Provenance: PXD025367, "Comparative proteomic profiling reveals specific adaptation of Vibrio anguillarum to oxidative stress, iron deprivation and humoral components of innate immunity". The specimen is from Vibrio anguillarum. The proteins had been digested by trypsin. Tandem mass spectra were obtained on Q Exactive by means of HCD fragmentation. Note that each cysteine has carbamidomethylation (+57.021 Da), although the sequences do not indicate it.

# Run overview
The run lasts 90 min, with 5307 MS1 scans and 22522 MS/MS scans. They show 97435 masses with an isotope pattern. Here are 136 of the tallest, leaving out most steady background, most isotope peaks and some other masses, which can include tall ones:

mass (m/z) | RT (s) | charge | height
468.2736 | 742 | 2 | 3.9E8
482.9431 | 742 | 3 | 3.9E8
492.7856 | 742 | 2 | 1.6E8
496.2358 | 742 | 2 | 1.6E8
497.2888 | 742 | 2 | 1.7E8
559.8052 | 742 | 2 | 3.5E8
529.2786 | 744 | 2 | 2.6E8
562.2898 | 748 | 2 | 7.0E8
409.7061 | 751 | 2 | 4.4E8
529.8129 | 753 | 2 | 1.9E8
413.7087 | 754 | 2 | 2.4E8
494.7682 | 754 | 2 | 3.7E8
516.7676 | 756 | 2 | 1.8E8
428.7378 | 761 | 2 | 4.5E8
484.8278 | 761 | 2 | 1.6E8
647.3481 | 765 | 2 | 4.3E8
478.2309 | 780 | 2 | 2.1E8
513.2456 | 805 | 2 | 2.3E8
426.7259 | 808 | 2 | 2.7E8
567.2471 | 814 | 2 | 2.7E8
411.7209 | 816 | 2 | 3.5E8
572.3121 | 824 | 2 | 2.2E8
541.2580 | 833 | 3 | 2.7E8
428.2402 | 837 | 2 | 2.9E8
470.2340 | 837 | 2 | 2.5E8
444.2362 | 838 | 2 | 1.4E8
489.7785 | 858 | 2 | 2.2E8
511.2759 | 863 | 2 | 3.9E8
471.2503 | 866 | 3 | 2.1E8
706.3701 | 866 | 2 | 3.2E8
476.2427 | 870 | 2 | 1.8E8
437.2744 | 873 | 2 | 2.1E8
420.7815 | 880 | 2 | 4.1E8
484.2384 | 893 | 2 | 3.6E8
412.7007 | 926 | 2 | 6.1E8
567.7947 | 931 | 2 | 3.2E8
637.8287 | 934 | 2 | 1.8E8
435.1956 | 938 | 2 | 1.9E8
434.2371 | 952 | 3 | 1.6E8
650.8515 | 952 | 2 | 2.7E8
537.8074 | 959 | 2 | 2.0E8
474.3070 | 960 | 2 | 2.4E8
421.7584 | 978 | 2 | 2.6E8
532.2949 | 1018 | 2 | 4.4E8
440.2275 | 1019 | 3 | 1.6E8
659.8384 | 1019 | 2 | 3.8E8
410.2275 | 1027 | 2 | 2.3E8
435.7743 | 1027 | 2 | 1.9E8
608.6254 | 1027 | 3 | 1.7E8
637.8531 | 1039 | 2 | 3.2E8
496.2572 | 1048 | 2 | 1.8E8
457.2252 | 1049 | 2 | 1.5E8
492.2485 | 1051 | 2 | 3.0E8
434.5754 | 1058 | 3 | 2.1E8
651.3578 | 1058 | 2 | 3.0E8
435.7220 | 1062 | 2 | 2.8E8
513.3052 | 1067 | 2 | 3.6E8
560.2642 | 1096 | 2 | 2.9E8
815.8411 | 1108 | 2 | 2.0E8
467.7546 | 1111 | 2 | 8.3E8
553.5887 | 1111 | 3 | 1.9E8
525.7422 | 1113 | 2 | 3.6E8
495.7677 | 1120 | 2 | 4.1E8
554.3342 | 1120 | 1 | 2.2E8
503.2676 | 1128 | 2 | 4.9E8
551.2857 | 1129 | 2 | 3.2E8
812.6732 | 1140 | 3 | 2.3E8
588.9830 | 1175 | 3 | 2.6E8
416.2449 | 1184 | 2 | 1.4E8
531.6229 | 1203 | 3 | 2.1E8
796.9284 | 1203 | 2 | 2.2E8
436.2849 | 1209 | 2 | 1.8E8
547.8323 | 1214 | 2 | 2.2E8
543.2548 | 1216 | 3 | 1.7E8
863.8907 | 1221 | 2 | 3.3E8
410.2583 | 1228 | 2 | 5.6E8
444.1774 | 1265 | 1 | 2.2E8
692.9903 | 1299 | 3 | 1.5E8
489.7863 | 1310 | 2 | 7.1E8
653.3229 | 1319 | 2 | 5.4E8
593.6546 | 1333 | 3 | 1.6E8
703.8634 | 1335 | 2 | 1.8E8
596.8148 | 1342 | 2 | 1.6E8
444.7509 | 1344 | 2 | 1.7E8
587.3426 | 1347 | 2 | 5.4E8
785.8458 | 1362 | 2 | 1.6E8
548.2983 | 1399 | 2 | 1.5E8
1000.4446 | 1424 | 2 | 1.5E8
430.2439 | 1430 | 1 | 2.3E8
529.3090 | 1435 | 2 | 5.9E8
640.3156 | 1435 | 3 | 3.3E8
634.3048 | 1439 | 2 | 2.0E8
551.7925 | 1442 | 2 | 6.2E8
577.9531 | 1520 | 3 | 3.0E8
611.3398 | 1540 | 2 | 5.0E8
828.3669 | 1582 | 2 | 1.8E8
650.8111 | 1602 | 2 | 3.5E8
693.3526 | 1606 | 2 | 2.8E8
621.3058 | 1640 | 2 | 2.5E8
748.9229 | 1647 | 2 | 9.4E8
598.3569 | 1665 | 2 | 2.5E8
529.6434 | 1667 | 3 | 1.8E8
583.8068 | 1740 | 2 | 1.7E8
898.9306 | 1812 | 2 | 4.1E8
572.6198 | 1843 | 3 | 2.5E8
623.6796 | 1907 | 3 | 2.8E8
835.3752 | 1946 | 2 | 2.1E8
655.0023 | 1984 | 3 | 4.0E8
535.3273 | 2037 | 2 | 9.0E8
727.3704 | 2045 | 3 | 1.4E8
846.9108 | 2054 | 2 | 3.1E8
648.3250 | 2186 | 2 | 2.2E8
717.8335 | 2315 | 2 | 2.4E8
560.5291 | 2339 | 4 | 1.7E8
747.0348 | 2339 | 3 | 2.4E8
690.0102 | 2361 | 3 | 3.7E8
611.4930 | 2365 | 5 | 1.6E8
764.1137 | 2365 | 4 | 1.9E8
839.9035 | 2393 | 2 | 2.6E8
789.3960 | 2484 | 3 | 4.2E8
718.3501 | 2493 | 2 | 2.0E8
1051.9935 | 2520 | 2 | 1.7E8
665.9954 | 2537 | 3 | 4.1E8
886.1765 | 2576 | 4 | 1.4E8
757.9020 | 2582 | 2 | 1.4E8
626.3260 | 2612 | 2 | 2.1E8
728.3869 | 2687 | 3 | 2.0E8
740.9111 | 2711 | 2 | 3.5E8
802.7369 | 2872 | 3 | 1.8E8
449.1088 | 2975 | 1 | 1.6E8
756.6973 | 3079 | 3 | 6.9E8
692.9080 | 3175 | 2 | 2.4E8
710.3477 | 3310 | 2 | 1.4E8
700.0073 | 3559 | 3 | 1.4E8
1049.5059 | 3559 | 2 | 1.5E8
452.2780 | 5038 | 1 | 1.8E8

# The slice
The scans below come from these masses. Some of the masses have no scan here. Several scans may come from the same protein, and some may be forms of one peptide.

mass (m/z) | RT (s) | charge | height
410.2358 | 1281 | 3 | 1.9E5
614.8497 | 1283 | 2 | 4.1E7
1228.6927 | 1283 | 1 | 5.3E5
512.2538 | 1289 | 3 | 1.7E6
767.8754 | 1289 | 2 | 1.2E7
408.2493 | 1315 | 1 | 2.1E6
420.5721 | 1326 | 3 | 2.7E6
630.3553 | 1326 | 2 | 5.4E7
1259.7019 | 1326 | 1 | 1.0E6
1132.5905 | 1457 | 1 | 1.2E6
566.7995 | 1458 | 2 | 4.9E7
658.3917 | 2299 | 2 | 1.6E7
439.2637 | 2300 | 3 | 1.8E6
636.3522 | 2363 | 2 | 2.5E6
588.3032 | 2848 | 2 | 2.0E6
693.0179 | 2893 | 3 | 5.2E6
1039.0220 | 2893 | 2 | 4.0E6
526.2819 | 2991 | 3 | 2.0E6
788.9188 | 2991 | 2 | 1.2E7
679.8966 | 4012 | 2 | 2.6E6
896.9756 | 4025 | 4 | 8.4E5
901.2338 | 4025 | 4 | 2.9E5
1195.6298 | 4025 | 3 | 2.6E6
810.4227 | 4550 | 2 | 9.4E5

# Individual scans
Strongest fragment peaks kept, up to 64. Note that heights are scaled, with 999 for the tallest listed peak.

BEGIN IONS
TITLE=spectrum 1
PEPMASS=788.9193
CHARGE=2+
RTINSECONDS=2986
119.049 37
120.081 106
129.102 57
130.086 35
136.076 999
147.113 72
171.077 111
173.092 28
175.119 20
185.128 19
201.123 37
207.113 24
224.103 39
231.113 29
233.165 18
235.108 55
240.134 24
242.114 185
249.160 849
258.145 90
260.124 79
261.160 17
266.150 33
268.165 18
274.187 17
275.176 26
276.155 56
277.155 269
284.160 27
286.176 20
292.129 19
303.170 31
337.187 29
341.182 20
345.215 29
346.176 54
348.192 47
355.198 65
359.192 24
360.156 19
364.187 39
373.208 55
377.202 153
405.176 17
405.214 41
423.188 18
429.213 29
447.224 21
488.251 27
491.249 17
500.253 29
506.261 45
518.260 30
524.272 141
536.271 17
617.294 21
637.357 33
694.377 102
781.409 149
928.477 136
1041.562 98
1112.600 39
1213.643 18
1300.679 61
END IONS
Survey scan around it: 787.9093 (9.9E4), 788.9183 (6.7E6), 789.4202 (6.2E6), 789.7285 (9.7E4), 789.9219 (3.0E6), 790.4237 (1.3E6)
Possible identities: {"YLSTALFSGLFTEK": 0.99}
From: Cysteine synthase (cysK, A0A191W2I1)
Fragment assignments: 120.081 = imm F, 129.102 = y1-H2O, 130.086 = y1-NH3, 136.076 = imm Y, 147.113 = y1, 173.092 = int. TA, 185.128 = int. AL, 201.123 = int. LS, 207.113 = int. FS-CO, 233.165 = int. LF-CO, 235.108 = int. FS, 242.114 = int. STA-H2O, 249.160 = a2, 258.145 = y2-H2O, 260.124 = int. STA, 261.160 = int. LF, 268.165 = int. TAL-H2O, 276.155 = y2, 277.155 = b2, 286.176 = int. TAL, 292.129 = int. FSG, 346.176 = b3-H2O, 348.192 = int. LFS, 359.192 = y3-H2O, 364.187 = b3, 373.208 = int. LSTA, 377.202 = y3, 405.214 = int. LFSG, 447.224 = b4-H2O, 491.249 = int. LFTE, 506.261 = y4-H2O, 518.260 = b5-H2O, 524.272 = y4, 536.271 = b5, 637.357 = y5, 694.377 = y6, 781.409 = y7, 928.477 = y8, 1041.562 = y9, 1112.600 = y10, 1213.643 = y11, 1300.679 = y12

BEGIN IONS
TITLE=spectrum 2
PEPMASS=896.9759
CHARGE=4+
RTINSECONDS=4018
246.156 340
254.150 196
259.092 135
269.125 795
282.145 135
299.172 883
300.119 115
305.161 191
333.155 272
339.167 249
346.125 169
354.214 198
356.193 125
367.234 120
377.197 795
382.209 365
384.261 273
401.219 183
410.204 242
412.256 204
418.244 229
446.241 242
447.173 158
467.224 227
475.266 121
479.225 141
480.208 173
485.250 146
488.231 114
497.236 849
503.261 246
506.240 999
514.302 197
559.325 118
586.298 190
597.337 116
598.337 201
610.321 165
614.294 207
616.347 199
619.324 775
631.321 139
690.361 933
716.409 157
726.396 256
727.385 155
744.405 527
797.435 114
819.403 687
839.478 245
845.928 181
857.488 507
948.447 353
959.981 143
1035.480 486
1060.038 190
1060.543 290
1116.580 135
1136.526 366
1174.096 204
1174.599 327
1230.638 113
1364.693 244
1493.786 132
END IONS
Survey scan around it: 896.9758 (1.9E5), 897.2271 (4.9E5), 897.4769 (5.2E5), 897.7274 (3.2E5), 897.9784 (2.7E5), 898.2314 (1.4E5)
Possible identities: {"IQGIGAGFIPGNLDLSLIDRVEAVTSEEAIEMAR": 0.99}
From: Cysteine synthase (cysK, A0A191W2I1)
Fragment assignments: 246.156 = y2, 259.092 = int. EE, 269.125 = int. PGN, 282.145 = b3-NH3, 299.172 = b3, 333.155 = int. GAGF, 346.125 = int. SEE, 356.193 = int. QGIG, 377.197 = y3, 382.209 = int. IPGN, 384.261 = a4, 410.204 = y7^2, 412.256 = b4, 447.173 = int. TSEE, 488.231 = y4-H2O, 497.236 = int. PGNLD, 506.240 = y4, 597.337 = b7, 610.321 = int. PGNLDL, 619.324 = y5, 690.361 = y6, 716.409 = a8, 726.396 = b8-H2O, 727.385 = b8-NH3, 744.405 = b8, 819.403 = y7, 839.478 = b9-H2O, 845.928 = y15^2, 857.488 = b9, 948.447 = y8, 959.981 = y17^2, 1035.480 = y9, 1060.038 = y19^2, 1060.543 = y19^2 iso1, 1116.580 = y20^2, 1136.526 = y10, 1174.096 = y21^2, 1174.599 = y21^2 iso1, 1230.638 = y22^2, 1364.693 = y25^2

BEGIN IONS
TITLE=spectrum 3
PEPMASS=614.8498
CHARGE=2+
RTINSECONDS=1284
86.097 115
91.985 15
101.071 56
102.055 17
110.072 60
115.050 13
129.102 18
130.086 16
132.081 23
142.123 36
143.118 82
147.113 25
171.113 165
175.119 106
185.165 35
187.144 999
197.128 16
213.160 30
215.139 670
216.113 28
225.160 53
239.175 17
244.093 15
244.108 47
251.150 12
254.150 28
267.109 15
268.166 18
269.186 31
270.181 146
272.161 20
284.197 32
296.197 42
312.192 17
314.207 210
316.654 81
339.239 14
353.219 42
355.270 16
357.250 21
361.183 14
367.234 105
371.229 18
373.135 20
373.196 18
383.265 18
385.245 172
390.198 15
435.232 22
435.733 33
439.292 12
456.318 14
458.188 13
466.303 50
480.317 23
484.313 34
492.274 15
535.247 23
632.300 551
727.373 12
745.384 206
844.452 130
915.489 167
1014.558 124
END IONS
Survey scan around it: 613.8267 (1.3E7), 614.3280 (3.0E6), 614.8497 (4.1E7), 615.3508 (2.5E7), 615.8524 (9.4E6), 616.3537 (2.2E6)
Possible identities: {"TIVAVLPSSGER": 0.99}
From: Cysteine synthase (cysK, A0A191W2I1)
Fragment assignments: 86.097 = imm L/I, 102.055 = imm E, 143.118 = int. VA-CO, 171.113 = int. VA, 175.119 = y1, 185.165 = int. IV-CO, 187.144 = a2, 197.128 = b2-H2O, 213.160 = int. IV, 215.139 = b2, 270.181 = int. VAV, 284.197 = int. IVA, 296.197 = b3-H2O, 314.207 = b3, 316.654 = y6^2, 357.250 = a4, 361.183 = y3, 367.234 = b4-H2O, 373.196 = y7^2, 383.265 = int. IVAV, 385.245 = b4, 456.318 = a5, 458.188 = int. PSSGE, 466.303 = b5-H2O, 484.313 = b5, 535.247 = y5, 632.300 = y6, 727.373 = y7-H2O, 745.384 = y7, 844.452 = y8, 915.489 = y9, 1014.558 = y10

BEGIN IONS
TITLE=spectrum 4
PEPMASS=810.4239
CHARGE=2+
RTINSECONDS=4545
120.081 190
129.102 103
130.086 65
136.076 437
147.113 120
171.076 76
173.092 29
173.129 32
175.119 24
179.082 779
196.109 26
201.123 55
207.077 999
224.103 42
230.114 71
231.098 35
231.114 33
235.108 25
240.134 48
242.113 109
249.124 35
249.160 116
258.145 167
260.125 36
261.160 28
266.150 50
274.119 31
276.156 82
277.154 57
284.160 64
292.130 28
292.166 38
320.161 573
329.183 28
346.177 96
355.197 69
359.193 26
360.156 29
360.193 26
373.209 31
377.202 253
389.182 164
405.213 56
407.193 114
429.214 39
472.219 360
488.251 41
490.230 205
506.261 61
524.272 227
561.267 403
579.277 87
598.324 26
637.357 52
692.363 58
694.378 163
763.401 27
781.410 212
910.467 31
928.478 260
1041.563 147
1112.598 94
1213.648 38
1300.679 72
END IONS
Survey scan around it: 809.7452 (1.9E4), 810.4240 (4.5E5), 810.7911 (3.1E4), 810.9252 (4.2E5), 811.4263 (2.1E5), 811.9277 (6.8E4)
Relative to scan 1, this peptide measures about 43.01 Da heavier. Shared peaks include scan 1's y5, y6, y7, y8, y9, y10, y11 and y12. Shifted by that mass: scan 1's b2 to 320.161, b3 to 407.193, b5 to 579.277.
Possible identities: {"(+43.01)-YLSTALFSGLFTEK": 0.90}
From: Cysteine synthase (cysK, A0A191W2I1)
Fragment assignments: 120.081 = imm F, 129.102 = y1-H2O, 130.086 = y1-NH3, 136.076 = imm Y, 147.113 = y1, 173.092 = int. TA, 173.129 = int. LS-CO, 179.082 = a1, 201.123 = int. LS, 207.077 = b1, 231.098 = int. TE, 231.114 = int. FT-H2O, 235.108 = int. FS, 242.113 = int. STA-H2O, 249.124 = int. FT, 258.145 = y2-H2O, 260.125 = int. STA, 261.160 = int. LF, 274.119 = int. FSG-H2O, 276.156 = y2, 292.130 = int. FSG, 292.166 = a2, 320.161 = b2, 359.193 = y3-H2O, 373.209 = int. LSTA, 377.202 = y3, 389.182 = b3-H2O, 405.213 = int. LFSG, 407.193 = b3, 490.230 = b4-H2O, 506.261 = y4-H2O, 524.272 = y4, 561.267 = b5-H2O, 579.277 = b5, 598.324 = y11-H2O^2, 637.357 = y5, 692.363 = b6, 694.378 = y6, 763.401 = y7-H2O, 781.410 = y7, 910.467 = y8-H2O, 928.478 = y8, 1041.563 = y9, 1112.598 = y10, 1213.648 = y11, 1300.679 = y12

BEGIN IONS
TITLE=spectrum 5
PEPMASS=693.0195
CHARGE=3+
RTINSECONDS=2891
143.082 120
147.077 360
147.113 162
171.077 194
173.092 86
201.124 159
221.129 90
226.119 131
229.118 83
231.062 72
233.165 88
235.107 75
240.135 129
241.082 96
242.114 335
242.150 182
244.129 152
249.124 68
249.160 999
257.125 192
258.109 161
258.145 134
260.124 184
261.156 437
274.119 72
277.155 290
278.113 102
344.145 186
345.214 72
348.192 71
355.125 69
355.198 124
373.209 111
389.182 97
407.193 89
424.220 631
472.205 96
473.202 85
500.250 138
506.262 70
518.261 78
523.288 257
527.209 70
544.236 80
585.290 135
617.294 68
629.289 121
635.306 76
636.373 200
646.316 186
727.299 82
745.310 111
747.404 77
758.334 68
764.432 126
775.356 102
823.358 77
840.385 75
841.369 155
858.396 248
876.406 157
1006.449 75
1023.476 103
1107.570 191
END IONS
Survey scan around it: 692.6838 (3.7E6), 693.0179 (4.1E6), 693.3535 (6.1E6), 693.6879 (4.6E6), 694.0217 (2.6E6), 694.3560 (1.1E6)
Possible identities: {"YLSTALFSGLFTEKENQQ selected as M+1": 0.90}
From: Cysteine synthase (cysK, A0A191W2I1)
Fragment assignments: 147.077 = y1, 240.135 = int. SGL-H2O, 242.114 = int. STA-H2O, 249.160 = a2, 257.125 = y2-H2O, 258.109 = y2-NH3, 258.145 = int. SGL, 260.124 = int. STA, 277.155 = b2, 348.192 = int. LFS, 373.209 = int. LSTA, 389.182 = y3, 500.250 = int. KENQ, 506.262 = int. FTEK, 518.261 = b5-H2O, 629.289 = y5-NH3, 646.316 = y5, 758.334 = y6-NH3, 775.356 = y6, 858.396 = y7-H2O, 876.406 = y7, 1006.449 = y8-NH3, 1023.476 = y8

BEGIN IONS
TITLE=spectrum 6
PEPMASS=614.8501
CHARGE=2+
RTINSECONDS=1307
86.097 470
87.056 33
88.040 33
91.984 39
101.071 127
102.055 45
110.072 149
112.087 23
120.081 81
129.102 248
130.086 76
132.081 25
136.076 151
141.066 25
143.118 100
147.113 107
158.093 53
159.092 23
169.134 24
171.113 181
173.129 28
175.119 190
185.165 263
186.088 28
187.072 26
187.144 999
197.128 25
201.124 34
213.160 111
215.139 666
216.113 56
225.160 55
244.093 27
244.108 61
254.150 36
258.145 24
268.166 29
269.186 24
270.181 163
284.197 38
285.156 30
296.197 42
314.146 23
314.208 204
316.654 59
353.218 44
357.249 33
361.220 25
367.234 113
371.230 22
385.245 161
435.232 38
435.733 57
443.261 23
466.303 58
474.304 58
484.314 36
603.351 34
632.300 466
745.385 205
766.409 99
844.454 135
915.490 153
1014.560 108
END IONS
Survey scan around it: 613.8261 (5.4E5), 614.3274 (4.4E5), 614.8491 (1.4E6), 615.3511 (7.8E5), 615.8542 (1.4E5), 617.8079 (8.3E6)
Same precursor as scan 3 and at about the same time. Recurring here: that scan's b5, y1, y6, y6^2, y7, y8, y9 and y10.
Possible identities: {"TIVAVLPSSGER": 0.99}
From: Cysteine synthase (cysK, A0A191W2I1)
Fragment assignments: 86.097 = imm L/I, 102.055 = imm E, 112.087 = imm R-NH3, 143.118 = int. VA-CO, 158.093 = y1-NH3, 171.113 = int. VA, 175.119 = y1, 185.165 = int. IV-CO, 187.072 = int. GE, 187.144 = a2, 197.128 = b2-H2O, 213.160 = int. IV, 215.139 = b2, 270.181 = int. VAV, 284.197 = int. IVA, 296.197 = b3-H2O, 314.208 = b3, 316.654 = y6^2, 357.249 = a4, 367.234 = b4-H2O, 385.245 = b4, 466.303 = b5-H2O, 484.314 = b5, 632.300 = y6, 745.385 = y7, 844.454 = y8, 915.490 = y9, 1014.560 = y10

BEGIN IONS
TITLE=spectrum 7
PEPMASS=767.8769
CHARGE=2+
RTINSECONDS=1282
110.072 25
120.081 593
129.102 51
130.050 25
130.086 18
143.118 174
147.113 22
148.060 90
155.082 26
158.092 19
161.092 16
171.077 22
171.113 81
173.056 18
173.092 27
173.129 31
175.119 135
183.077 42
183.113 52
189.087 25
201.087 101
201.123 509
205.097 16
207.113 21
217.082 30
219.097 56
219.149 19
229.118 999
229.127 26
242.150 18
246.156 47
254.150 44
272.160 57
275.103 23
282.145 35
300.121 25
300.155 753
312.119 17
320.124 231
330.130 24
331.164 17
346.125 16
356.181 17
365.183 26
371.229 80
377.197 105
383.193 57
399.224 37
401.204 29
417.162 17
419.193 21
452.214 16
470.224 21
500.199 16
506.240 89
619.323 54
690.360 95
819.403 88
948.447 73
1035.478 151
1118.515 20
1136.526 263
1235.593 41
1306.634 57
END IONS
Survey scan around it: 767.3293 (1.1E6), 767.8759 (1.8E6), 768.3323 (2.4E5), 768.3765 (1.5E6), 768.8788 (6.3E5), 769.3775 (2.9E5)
Compared with scan 2, this peptide measures about 2050.14 Da lighter. Shared peaks include scan 2's y3, y4, y5, y6, y7, y8, y9 and y10.
Possible identities: {"VEAVTSEEAIEMAR": 0.99}
From: Cysteine synthase (cysK, A0A191W2I1)
Fragment assignments: 143.118 = int. AV-CO, 158.092 = y1-NH3, 161.092 = int. TS-CO, 171.077 = int. TS-H2O, 171.113 = int. AV, 173.092 = int. EA-CO, 175.119 = y1, 183.077 = int. EA-H2O, 189.087 = int. TS, 201.087 = int. EA, 201.123 = a2, 217.082 = int. SE, 229.118 = b2, 229.127 = y2-NH3, 246.156 = y2, 272.160 = a3, 282.145 = b3-H2O, 300.155 = b3, 312.119 = int. EEA-H2O, 330.130 = int. EEA, 346.125 = int. SEE, 371.229 = a4, 377.197 = y3, 399.224 = b4, 401.204 = y7-H2O^2, 417.162 = int. SEEA, 506.240 = y4, 619.323 = y5, 690.360 = y6, 819.403 = y7, 948.447 = y8, 1035.478 = y9, 1118.515 = y10-H2O, 1136.526 = y10, 1235.593 = y11, 1306.634 = y12

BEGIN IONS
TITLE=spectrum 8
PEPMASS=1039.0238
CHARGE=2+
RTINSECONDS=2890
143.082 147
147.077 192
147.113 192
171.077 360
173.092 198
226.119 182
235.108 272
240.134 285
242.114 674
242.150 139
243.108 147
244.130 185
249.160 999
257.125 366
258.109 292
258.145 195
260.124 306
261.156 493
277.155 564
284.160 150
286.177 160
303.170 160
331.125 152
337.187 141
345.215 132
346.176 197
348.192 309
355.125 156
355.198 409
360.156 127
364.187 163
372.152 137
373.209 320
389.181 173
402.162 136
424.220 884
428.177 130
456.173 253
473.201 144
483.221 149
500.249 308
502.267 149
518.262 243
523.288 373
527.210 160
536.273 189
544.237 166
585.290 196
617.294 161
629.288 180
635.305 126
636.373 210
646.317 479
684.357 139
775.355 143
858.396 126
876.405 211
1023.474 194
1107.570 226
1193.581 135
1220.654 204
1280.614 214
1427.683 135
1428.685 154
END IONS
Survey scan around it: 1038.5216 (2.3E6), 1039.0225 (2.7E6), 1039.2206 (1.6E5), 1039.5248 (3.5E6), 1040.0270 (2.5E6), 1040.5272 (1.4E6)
Possible identities: {"YLSTALFSGLFTEKENQQ selected as M+1": 0.99}
From: Cysteine synthase (cysK, A0A191W2I1)
Fragment assignments: 147.077 = y1, 240.134 = int. SGL-H2O, 242.114 = int. STA-H2O, 249.160 = a2, 257.125 = y2-H2O, 258.109 = y2-NH3, 258.145 = int. SGL, 260.124 = int. STA, 277.155 = b2, 286.177 = int. TAL, 346.176 = b3-H2O, 348.192 = int. LFS, 364.187 = b3, 372.152 = y3-NH3, 373.209 = int. LSTA, 389.181 = y3, 500.249 = int. KENQ, 518.262 = b5-H2O, 536.273 = b5, 629.288 = y5-NH3, 646.317 = y5, 775.355 = y6, 858.396 = y7-H2O, 876.405 = y7, 1023.474 = y8, 1193.581 = y10, 1280.614 = y11, 1427.683 = y12, 1428.685 = y12 iso1

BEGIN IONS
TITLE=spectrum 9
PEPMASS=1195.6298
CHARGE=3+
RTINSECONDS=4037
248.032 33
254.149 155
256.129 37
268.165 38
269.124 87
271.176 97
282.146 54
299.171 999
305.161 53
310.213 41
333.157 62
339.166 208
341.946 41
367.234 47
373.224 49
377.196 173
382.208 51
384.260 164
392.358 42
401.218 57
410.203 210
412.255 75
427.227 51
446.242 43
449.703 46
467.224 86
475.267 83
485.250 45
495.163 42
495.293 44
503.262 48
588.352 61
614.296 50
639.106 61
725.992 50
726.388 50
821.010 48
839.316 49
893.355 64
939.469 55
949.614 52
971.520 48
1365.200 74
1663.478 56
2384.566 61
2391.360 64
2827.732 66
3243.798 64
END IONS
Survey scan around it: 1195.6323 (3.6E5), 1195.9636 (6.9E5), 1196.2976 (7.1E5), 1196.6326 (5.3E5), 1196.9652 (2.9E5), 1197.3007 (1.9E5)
The same neutral mass as scan 2, in a different charge state and at about the same time. Recurring here: scan 2's b3, b4, y3 and y7^2.
Possible identities: {"IQGIGAGFIPGNLDLSLIDRVEAVTSEEAIEMAR": 0.60}
From: Cysteine synthase (cysK, A0A191W2I1), if the peptide is right
Fragment assignments: 268.165 = int. IPG, 269.124 = int. PGN, 271.176 = a3, 282.146 = b3-NH3, 299.171 = b3, 333.157 = int. GAGF, 377.196 = y3, 382.208 = int. IPGN, 384.260 = a4, 410.203 = y7^2, 412.255 = b4, 726.388 = b8-H2O

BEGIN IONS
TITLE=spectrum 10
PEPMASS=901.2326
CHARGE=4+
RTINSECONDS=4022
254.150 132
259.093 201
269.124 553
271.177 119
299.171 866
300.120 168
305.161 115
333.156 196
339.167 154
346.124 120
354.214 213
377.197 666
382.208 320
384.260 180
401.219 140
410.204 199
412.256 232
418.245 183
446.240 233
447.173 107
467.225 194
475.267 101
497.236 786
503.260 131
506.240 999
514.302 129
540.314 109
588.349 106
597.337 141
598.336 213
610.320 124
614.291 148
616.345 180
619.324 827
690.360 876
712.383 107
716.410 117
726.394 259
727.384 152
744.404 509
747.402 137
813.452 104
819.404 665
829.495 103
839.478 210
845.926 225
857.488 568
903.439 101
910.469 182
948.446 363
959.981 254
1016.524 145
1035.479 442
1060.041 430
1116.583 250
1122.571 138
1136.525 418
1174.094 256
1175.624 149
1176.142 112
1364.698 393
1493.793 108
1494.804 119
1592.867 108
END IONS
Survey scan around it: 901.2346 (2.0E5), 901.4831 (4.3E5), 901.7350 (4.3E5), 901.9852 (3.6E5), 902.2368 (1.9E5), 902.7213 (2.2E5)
Possible identities: {"IQGIGAGFIP(+15.99)GNLDLSLIDRVEAVTSEEAIEMAR selected as M+1": 0.85}
From: Cysteine synthase (cysK, A0A191W2I1)
Fragment assignments: 259.093 = int. EE, 271.177 = a3, 299.171 = b3, 333.156 = int. GAGF, 346.124 = int. SEE, 377.197 = y3, 384.260 = a4, 410.204 = y7^2, 412.256 = b4, 447.173 = int. TSEE, 506.240 = y4, 540.314 = b6, 597.337 = b7, 598.336 = b7 iso1, 619.324 = y5, 690.360 = y6, 716.410 = a8, 726.394 = b8-H2O, 727.384 = b8-NH3, 744.404 = b8, 819.404 = y7, 829.495 = a9, 839.478 = b9-H2O, 845.926 = y15^2, 857.488 = b9, 903.439 = y16^2, 948.446 = y8, 959.981 = y17^2, 1016.524 = y18^2, 1035.479 = y9, 1060.041 = y19^2, 1116.583 = y20^2, 1136.525 = y10, 1174.094 = y21^2

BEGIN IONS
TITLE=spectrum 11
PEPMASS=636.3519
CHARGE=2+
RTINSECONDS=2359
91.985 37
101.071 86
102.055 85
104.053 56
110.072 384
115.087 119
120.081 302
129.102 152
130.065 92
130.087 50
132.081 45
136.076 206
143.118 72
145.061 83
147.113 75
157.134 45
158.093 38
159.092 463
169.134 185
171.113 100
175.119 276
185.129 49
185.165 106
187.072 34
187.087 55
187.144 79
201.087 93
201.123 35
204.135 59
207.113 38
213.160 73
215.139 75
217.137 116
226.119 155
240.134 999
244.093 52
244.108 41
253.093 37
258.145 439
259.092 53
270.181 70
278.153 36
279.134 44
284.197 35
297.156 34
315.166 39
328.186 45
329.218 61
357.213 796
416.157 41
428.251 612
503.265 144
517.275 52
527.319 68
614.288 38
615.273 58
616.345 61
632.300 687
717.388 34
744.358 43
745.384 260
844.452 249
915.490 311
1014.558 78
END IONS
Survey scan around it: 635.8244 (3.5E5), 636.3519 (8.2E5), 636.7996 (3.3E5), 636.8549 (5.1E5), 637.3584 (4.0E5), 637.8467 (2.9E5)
Compared with scan 6, this peptide measures about 43.00 Da heavier. Recurring here: scan 6's y1, y6, y7, y8, y9 and y10. Shifted by that mass: scan 6's b2 to 258.145, b3 to 357.213, b4 to 428.251, b5 to 527.319.
Possible identities: {"(+43.01)-TIVAVLPSSGER": 0.90}
From: Cysteine synthase (cysK, A0A191W2I1)
Fragment assignments: 102.055 = imm E, 143.118 = int. VA-CO, 145.061 = b1, 158.093 = y1-NH3, 171.113 = int. VA, 175.119 = y1, 185.165 = int. IV-CO, 187.072 = int. GE, 213.160 = int. IV, 240.134 = b2-H2O, 258.145 = b2, 270.181 = int. VAV, 284.197 = int. IVA, 329.218 = a3, 357.213 = b3, 428.251 = b4, 527.319 = b5, 614.288 = y6-H2O, 615.273 = y6-NH3, 632.300 = y6, 745.384 = y7, 844.452 = y8, 915.490 = y9, 1014.558 = y10

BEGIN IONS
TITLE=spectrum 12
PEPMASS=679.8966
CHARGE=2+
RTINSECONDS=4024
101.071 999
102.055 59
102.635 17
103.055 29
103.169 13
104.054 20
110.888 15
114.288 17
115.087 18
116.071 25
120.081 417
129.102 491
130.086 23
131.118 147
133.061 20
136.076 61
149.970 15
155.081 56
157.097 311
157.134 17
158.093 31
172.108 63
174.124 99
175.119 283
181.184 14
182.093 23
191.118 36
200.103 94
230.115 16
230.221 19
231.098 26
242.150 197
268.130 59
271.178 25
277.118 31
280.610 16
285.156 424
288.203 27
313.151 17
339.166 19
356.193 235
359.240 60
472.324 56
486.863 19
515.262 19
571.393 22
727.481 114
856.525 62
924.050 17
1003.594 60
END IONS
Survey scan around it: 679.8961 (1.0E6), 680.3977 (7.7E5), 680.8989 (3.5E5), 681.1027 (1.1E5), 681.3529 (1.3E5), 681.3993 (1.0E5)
Possible identities: {"(+43.01)-LQAFEGVVIAIR": 0.90}
From: Large ribosomal subunit protein bL19 (rplS, A0A191W1J1)
Fragment assignments: 101.071 = imm Q, 102.055 = imm E, 120.081 = imm F, 129.102 = a1, 157.097 = b1, 158.093 = y1-NH3, 172.108 = int. QA-CO, 175.119 = y1, 200.103 = int. QA, 268.130 = b2-NH3, 271.178 = y2-NH3, 277.118 = int. FE, 285.156 = b2, 288.203 = y2, 339.166 = b3-NH3, 356.193 = b3, 359.240 = y3, 472.324 = y4, 571.393 = y5, 727.481 = y7, 856.525 = y8, 1003.594 = y9

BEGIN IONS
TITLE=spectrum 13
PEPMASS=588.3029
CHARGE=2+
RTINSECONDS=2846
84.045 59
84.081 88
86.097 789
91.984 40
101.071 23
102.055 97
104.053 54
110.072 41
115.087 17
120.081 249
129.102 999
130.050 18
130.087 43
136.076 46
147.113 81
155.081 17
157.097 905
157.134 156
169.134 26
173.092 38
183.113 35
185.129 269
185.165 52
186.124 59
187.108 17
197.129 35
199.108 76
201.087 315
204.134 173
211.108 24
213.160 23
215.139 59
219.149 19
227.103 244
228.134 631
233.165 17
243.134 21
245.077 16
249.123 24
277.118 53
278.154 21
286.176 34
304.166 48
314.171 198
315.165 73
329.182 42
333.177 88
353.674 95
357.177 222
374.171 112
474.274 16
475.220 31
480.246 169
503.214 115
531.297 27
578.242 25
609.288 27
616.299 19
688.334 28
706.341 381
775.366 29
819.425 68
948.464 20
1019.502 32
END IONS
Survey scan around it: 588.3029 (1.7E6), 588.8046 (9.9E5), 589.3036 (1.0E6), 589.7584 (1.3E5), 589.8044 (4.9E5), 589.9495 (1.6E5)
Possible identities: {"(+43.01)-LAELPEFEGK": 0.90}
From: Cysteine synthase (cysK, A0A191W2I1)
Fragment assignments: 84.045 = imm E-H2O, 84.081 = imm K-NH3, 86.097 = imm L/I, 102.055 = imm E, 120.081 = imm F, 129.102 = a1, 130.087 = y1-NH3, 147.113 = y1, 157.097 = b1, 173.092 = int. AE-CO, 186.124 = y2-H2O, 187.108 = y2-NH3, 199.108 = int. PE-CO, 201.087 = int. AE, 204.134 = y2, 215.139 = int. EL-CO, 227.103 = int. PE, 228.134 = b2, 243.134 = int. EL, 249.123 = int. EF-CO, 277.118 = int. EF, 314.171 = int. AEL, 315.165 = y3-H2O, 329.182 = a3, 333.177 = y3, 353.674 = y6^2, 357.177 = b3, 374.171 = int. PEF, 480.246 = y4, 503.214 = int. PEFE, 609.288 = y5, 688.334 = y6-H2O, 706.341 = y6, 819.425 = y7, 948.464 = y8, 1019.502 = y9

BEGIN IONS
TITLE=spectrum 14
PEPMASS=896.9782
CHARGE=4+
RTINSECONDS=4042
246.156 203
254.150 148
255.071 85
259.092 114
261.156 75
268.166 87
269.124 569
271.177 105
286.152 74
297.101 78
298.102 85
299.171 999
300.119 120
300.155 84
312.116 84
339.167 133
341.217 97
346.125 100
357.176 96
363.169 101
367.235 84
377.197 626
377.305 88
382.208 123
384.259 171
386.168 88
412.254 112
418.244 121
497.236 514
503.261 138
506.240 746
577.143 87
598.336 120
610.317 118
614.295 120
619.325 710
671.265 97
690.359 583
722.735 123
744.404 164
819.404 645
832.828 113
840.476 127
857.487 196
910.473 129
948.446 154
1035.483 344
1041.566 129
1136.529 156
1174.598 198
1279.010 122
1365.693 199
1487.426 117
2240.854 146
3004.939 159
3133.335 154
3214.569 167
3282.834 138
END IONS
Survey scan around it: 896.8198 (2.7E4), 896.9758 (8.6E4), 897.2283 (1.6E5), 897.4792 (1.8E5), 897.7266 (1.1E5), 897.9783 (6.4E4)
The same precursor as scan 2 and at about the same time. Shared peaks include scan 2's y3, y4, y5, y6, y7, y8, y9 and y10.
Possible identities: {"IQGIGAGFIPGNLDLSLIDRVEAVTSEEAIEMAR": 0.90}
From: Cysteine synthase (cysK, A0A191W2I1)
Fragment assignments: 246.156 = y2, 259.092 = int. EE, 268.166 = int. IPG, 269.124 = int. PGN, 271.177 = a3, 299.171 = b3, 300.155 = int. VEA, 346.125 = int. SEE, 377.197 = y3, 382.208 = int. IPGN, 384.259 = a4, 412.254 = b4, 497.236 = int. PGNLD, 506.240 = y4, 610.317 = int. PGNLDL, 619.325 = y5, 690.359 = y6, 744.404 = b8, 819.404 = y7, 857.487 = b9, 948.446 = y8, 1035.483 = y9, 1136.529 = y10

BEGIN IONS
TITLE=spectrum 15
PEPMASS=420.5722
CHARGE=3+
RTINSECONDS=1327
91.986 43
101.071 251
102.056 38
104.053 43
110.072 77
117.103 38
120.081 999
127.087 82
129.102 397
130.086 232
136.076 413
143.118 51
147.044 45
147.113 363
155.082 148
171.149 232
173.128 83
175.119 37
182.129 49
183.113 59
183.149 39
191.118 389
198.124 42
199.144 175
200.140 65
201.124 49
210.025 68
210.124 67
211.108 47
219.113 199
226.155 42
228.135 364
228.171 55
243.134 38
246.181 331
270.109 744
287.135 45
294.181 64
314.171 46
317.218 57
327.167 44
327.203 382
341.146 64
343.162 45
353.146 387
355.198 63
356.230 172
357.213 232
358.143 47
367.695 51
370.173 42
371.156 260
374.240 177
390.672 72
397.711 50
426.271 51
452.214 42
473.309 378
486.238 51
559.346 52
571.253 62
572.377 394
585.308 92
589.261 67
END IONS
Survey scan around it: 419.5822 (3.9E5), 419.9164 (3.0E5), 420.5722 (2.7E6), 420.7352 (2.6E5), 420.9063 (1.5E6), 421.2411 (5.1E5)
Possible identities: {"FAPGDTVVVQVK": 0.99}
From: Large ribosomal subunit protein bL19 (rplS, A0A191W1J1)
Fragment assignments: 101.071 = imm Q, 120.081 = imm F, 129.102 = y1-H2O, 130.086 = y1-NH3, 147.113 = y1, 191.118 = a2, 219.113 = b2, 228.171 = y2-H2O, 246.181 = y2, 270.109 = int. PGD, 327.203 = int. VVQ, 341.146 = int. APGD, 356.230 = y3-H2O, 357.213 = y3-NH3, 371.156 = int. PGDT, 374.240 = y3, 426.271 = int. VVVQ, 473.309 = y4, 571.253 = b6-H2O, 572.377 = y5, 589.261 = b6
Another precursor seems to contribute: KPEMVIELAVK/3 at m/z 419.58, with 226.155 = b2, 317.218 = y3, 355.198 = b3, 486.238 = b4, 559.346 = y5, 585.308 = b5

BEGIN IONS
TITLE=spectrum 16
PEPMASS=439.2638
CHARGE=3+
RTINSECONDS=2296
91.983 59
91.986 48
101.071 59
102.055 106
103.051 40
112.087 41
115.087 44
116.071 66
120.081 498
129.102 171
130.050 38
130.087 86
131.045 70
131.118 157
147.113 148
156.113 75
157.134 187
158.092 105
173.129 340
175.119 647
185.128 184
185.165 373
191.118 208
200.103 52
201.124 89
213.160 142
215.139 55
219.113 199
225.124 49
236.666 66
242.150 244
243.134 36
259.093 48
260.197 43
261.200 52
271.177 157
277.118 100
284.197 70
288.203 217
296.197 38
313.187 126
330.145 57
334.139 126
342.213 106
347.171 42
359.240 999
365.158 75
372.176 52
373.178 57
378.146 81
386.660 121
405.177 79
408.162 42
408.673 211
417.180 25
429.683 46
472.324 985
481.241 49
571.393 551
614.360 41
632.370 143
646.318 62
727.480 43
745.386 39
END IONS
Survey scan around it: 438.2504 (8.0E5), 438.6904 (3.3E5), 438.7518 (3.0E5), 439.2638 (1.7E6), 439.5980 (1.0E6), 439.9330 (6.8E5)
Against scan 12, this peptide measures about 43.01 Da lighter. Recurring here: that scan's y1, y2, y3, y4, y5 and y7. Moved by the same mass: that scan's b2 to 242.150, b3 to 313.187.
Possible identities: {"LQAFEGVVIAIR": 0.99}
From: Large ribosomal subunit protein bL19 (rplS, A0A191W1J1)
Fragment assignments: 101.071 = imm Q, 102.055 = imm E, 112.087 = imm R-NH3, 120.081 = imm F, 157.134 = int. IA-CO, 158.092 = y1-NH3, 175.119 = y1, 185.128 = int. IA, 185.165 = int. VI-CO, 191.118 = int. AF-CO, 200.103 = int. QA, 213.160 = int. VI, 219.113 = int. AF, 225.124 = b2-NH3, 236.666 = y4^2, 242.150 = b2, 271.177 = y2-NH3, 277.118 = int. FE, 284.197 = int. VIA, 288.203 = y2, 313.187 = b3, 334.139 = int. FEG, 342.213 = y3-NH3, 347.171 = int. QAF, 359.240 = y3, 405.177 = int. AFEG, 472.324 = y4, 571.393 = y5, 646.318 = b6, 727.480 = y7, 745.386 = b7

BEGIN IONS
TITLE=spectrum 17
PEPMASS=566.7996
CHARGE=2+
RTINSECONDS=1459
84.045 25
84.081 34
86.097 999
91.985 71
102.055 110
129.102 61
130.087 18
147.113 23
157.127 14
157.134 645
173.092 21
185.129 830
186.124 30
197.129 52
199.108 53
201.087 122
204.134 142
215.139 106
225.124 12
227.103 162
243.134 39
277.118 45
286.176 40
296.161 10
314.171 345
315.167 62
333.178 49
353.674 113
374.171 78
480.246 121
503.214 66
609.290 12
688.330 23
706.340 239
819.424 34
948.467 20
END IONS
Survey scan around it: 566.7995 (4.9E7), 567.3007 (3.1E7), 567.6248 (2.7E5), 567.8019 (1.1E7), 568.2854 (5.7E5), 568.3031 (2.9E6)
Against scan 13, this peptide measures about 43.01 Da lighter. Shared peaks include scan 13's y2, y3, y4, y5, y6, y6^2, y7 and y8. Shifted by that mass: that scan's b2 to 185.129, b3 to 314.171.
Possible identities: {"LAELPEFEGK": 0.99}
From: Cysteine synthase (cysK, A0A191W2I1)
Fragment assignments: 84.045 = imm E-H2O, 84.081 = imm K-NH3, 86.097 = imm L/I, 102.055 = imm E, 129.102 = y1-H2O, 130.087 = y1-NH3, 147.113 = y1, 157.134 = a2, 173.092 = int. AE-CO, 185.129 = b2, 186.124 = y2-H2O, 199.108 = int. PE-CO, 201.087 = int. AE, 204.134 = y2, 215.139 = int. EL-CO, 225.124 = int. EL-H2O, 227.103 = int. PE, 243.134 = int. EL, 277.118 = int. EF, 286.176 = a3, 296.161 = b3-H2O, 314.171 = b3, 315.167 = y3-H2O, 333.178 = y3, 353.674 = y6^2, 374.171 = int. PEF, 480.246 = y4, 503.214 = int. PEFE, 609.290 = y5, 688.330 = y6-H2O, 706.340 = y6, 819.424 = y7, 948.467 = y8

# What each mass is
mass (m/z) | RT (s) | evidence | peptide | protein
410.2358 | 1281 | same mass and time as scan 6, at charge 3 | TIVAVLPSSGER | cysK
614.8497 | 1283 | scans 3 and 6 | TIVAVLPSSGER | cysK
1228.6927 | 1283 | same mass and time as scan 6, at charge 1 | TIVAVLPSSGER | cysK
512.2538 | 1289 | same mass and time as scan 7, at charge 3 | VEAVTSEEAIEMAR | cysK
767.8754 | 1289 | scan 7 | VEAVTSEEAIEMAR | cysK
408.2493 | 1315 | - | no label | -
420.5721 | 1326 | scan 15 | FAPGDTVVVQVK | rplS
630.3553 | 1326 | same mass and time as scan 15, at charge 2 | FAPGDTVVVQVK | rplS
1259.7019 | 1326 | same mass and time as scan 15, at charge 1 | FAPGDTVVVQVK | rplS
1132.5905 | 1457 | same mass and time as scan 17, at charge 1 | LAELPEFEGK | cysK
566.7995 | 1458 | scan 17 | LAELPEFEGK | cysK
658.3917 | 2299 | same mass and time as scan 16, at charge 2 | LQAFEGVVIAIR | rplS
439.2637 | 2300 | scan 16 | LQAFEGVVIAIR | rplS
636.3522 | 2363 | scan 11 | (+43.01)-TIVAVLPSSGER | cysK
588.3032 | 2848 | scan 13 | (+43.01)-LAELPEFEGK | cysK
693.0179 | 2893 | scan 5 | YLSTALFSGLFTEKENQQ selected as M+1 | cysK
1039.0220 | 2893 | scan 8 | YLSTALFSGLFTEKENQQ selected as M+1 | cysK
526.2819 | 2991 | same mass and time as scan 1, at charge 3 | YLSTALFSGLFTEK | cysK
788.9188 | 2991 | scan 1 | YLSTALFSGLFTEK | cysK
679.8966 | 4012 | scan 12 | (+43.01)-LQAFEGVVIAIR | rplS
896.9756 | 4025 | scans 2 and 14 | IQGIGAGFIPGNLDLSLIDRVEAVTSEEAIEMAR | cysK
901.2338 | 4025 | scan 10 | IQGIGAGFIP(+15.99)GNLDLSLIDRVEAVTSEEAIEMAR selected as M+1 | cysK
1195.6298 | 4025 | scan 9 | IQGIGAGFIPGNLDLSLIDRVEAVTSEEAIEMAR (uncertain) | cysK, if the peptide is right
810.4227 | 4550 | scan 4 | (+43.01)-YLSTALFSGLFTEK | cysK

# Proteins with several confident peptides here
- Scans 1, 2, 3, 4, 5, 6, 7, 8, 10, 11, 13, 14 and 17: 6 peptides of Cysteine synthase (cysK, A0A191W2I1). These scans cover residues 226-259 and 283-322 of its 322 residues. Scan 9 may belong here too.
- Scans 12, 15 and 16: 2 peptides of Large ribosomal subunit protein bL19 (rplS, A0A191W1J1). These scans cover residues 20-31 and 40-51 of its 117 residues.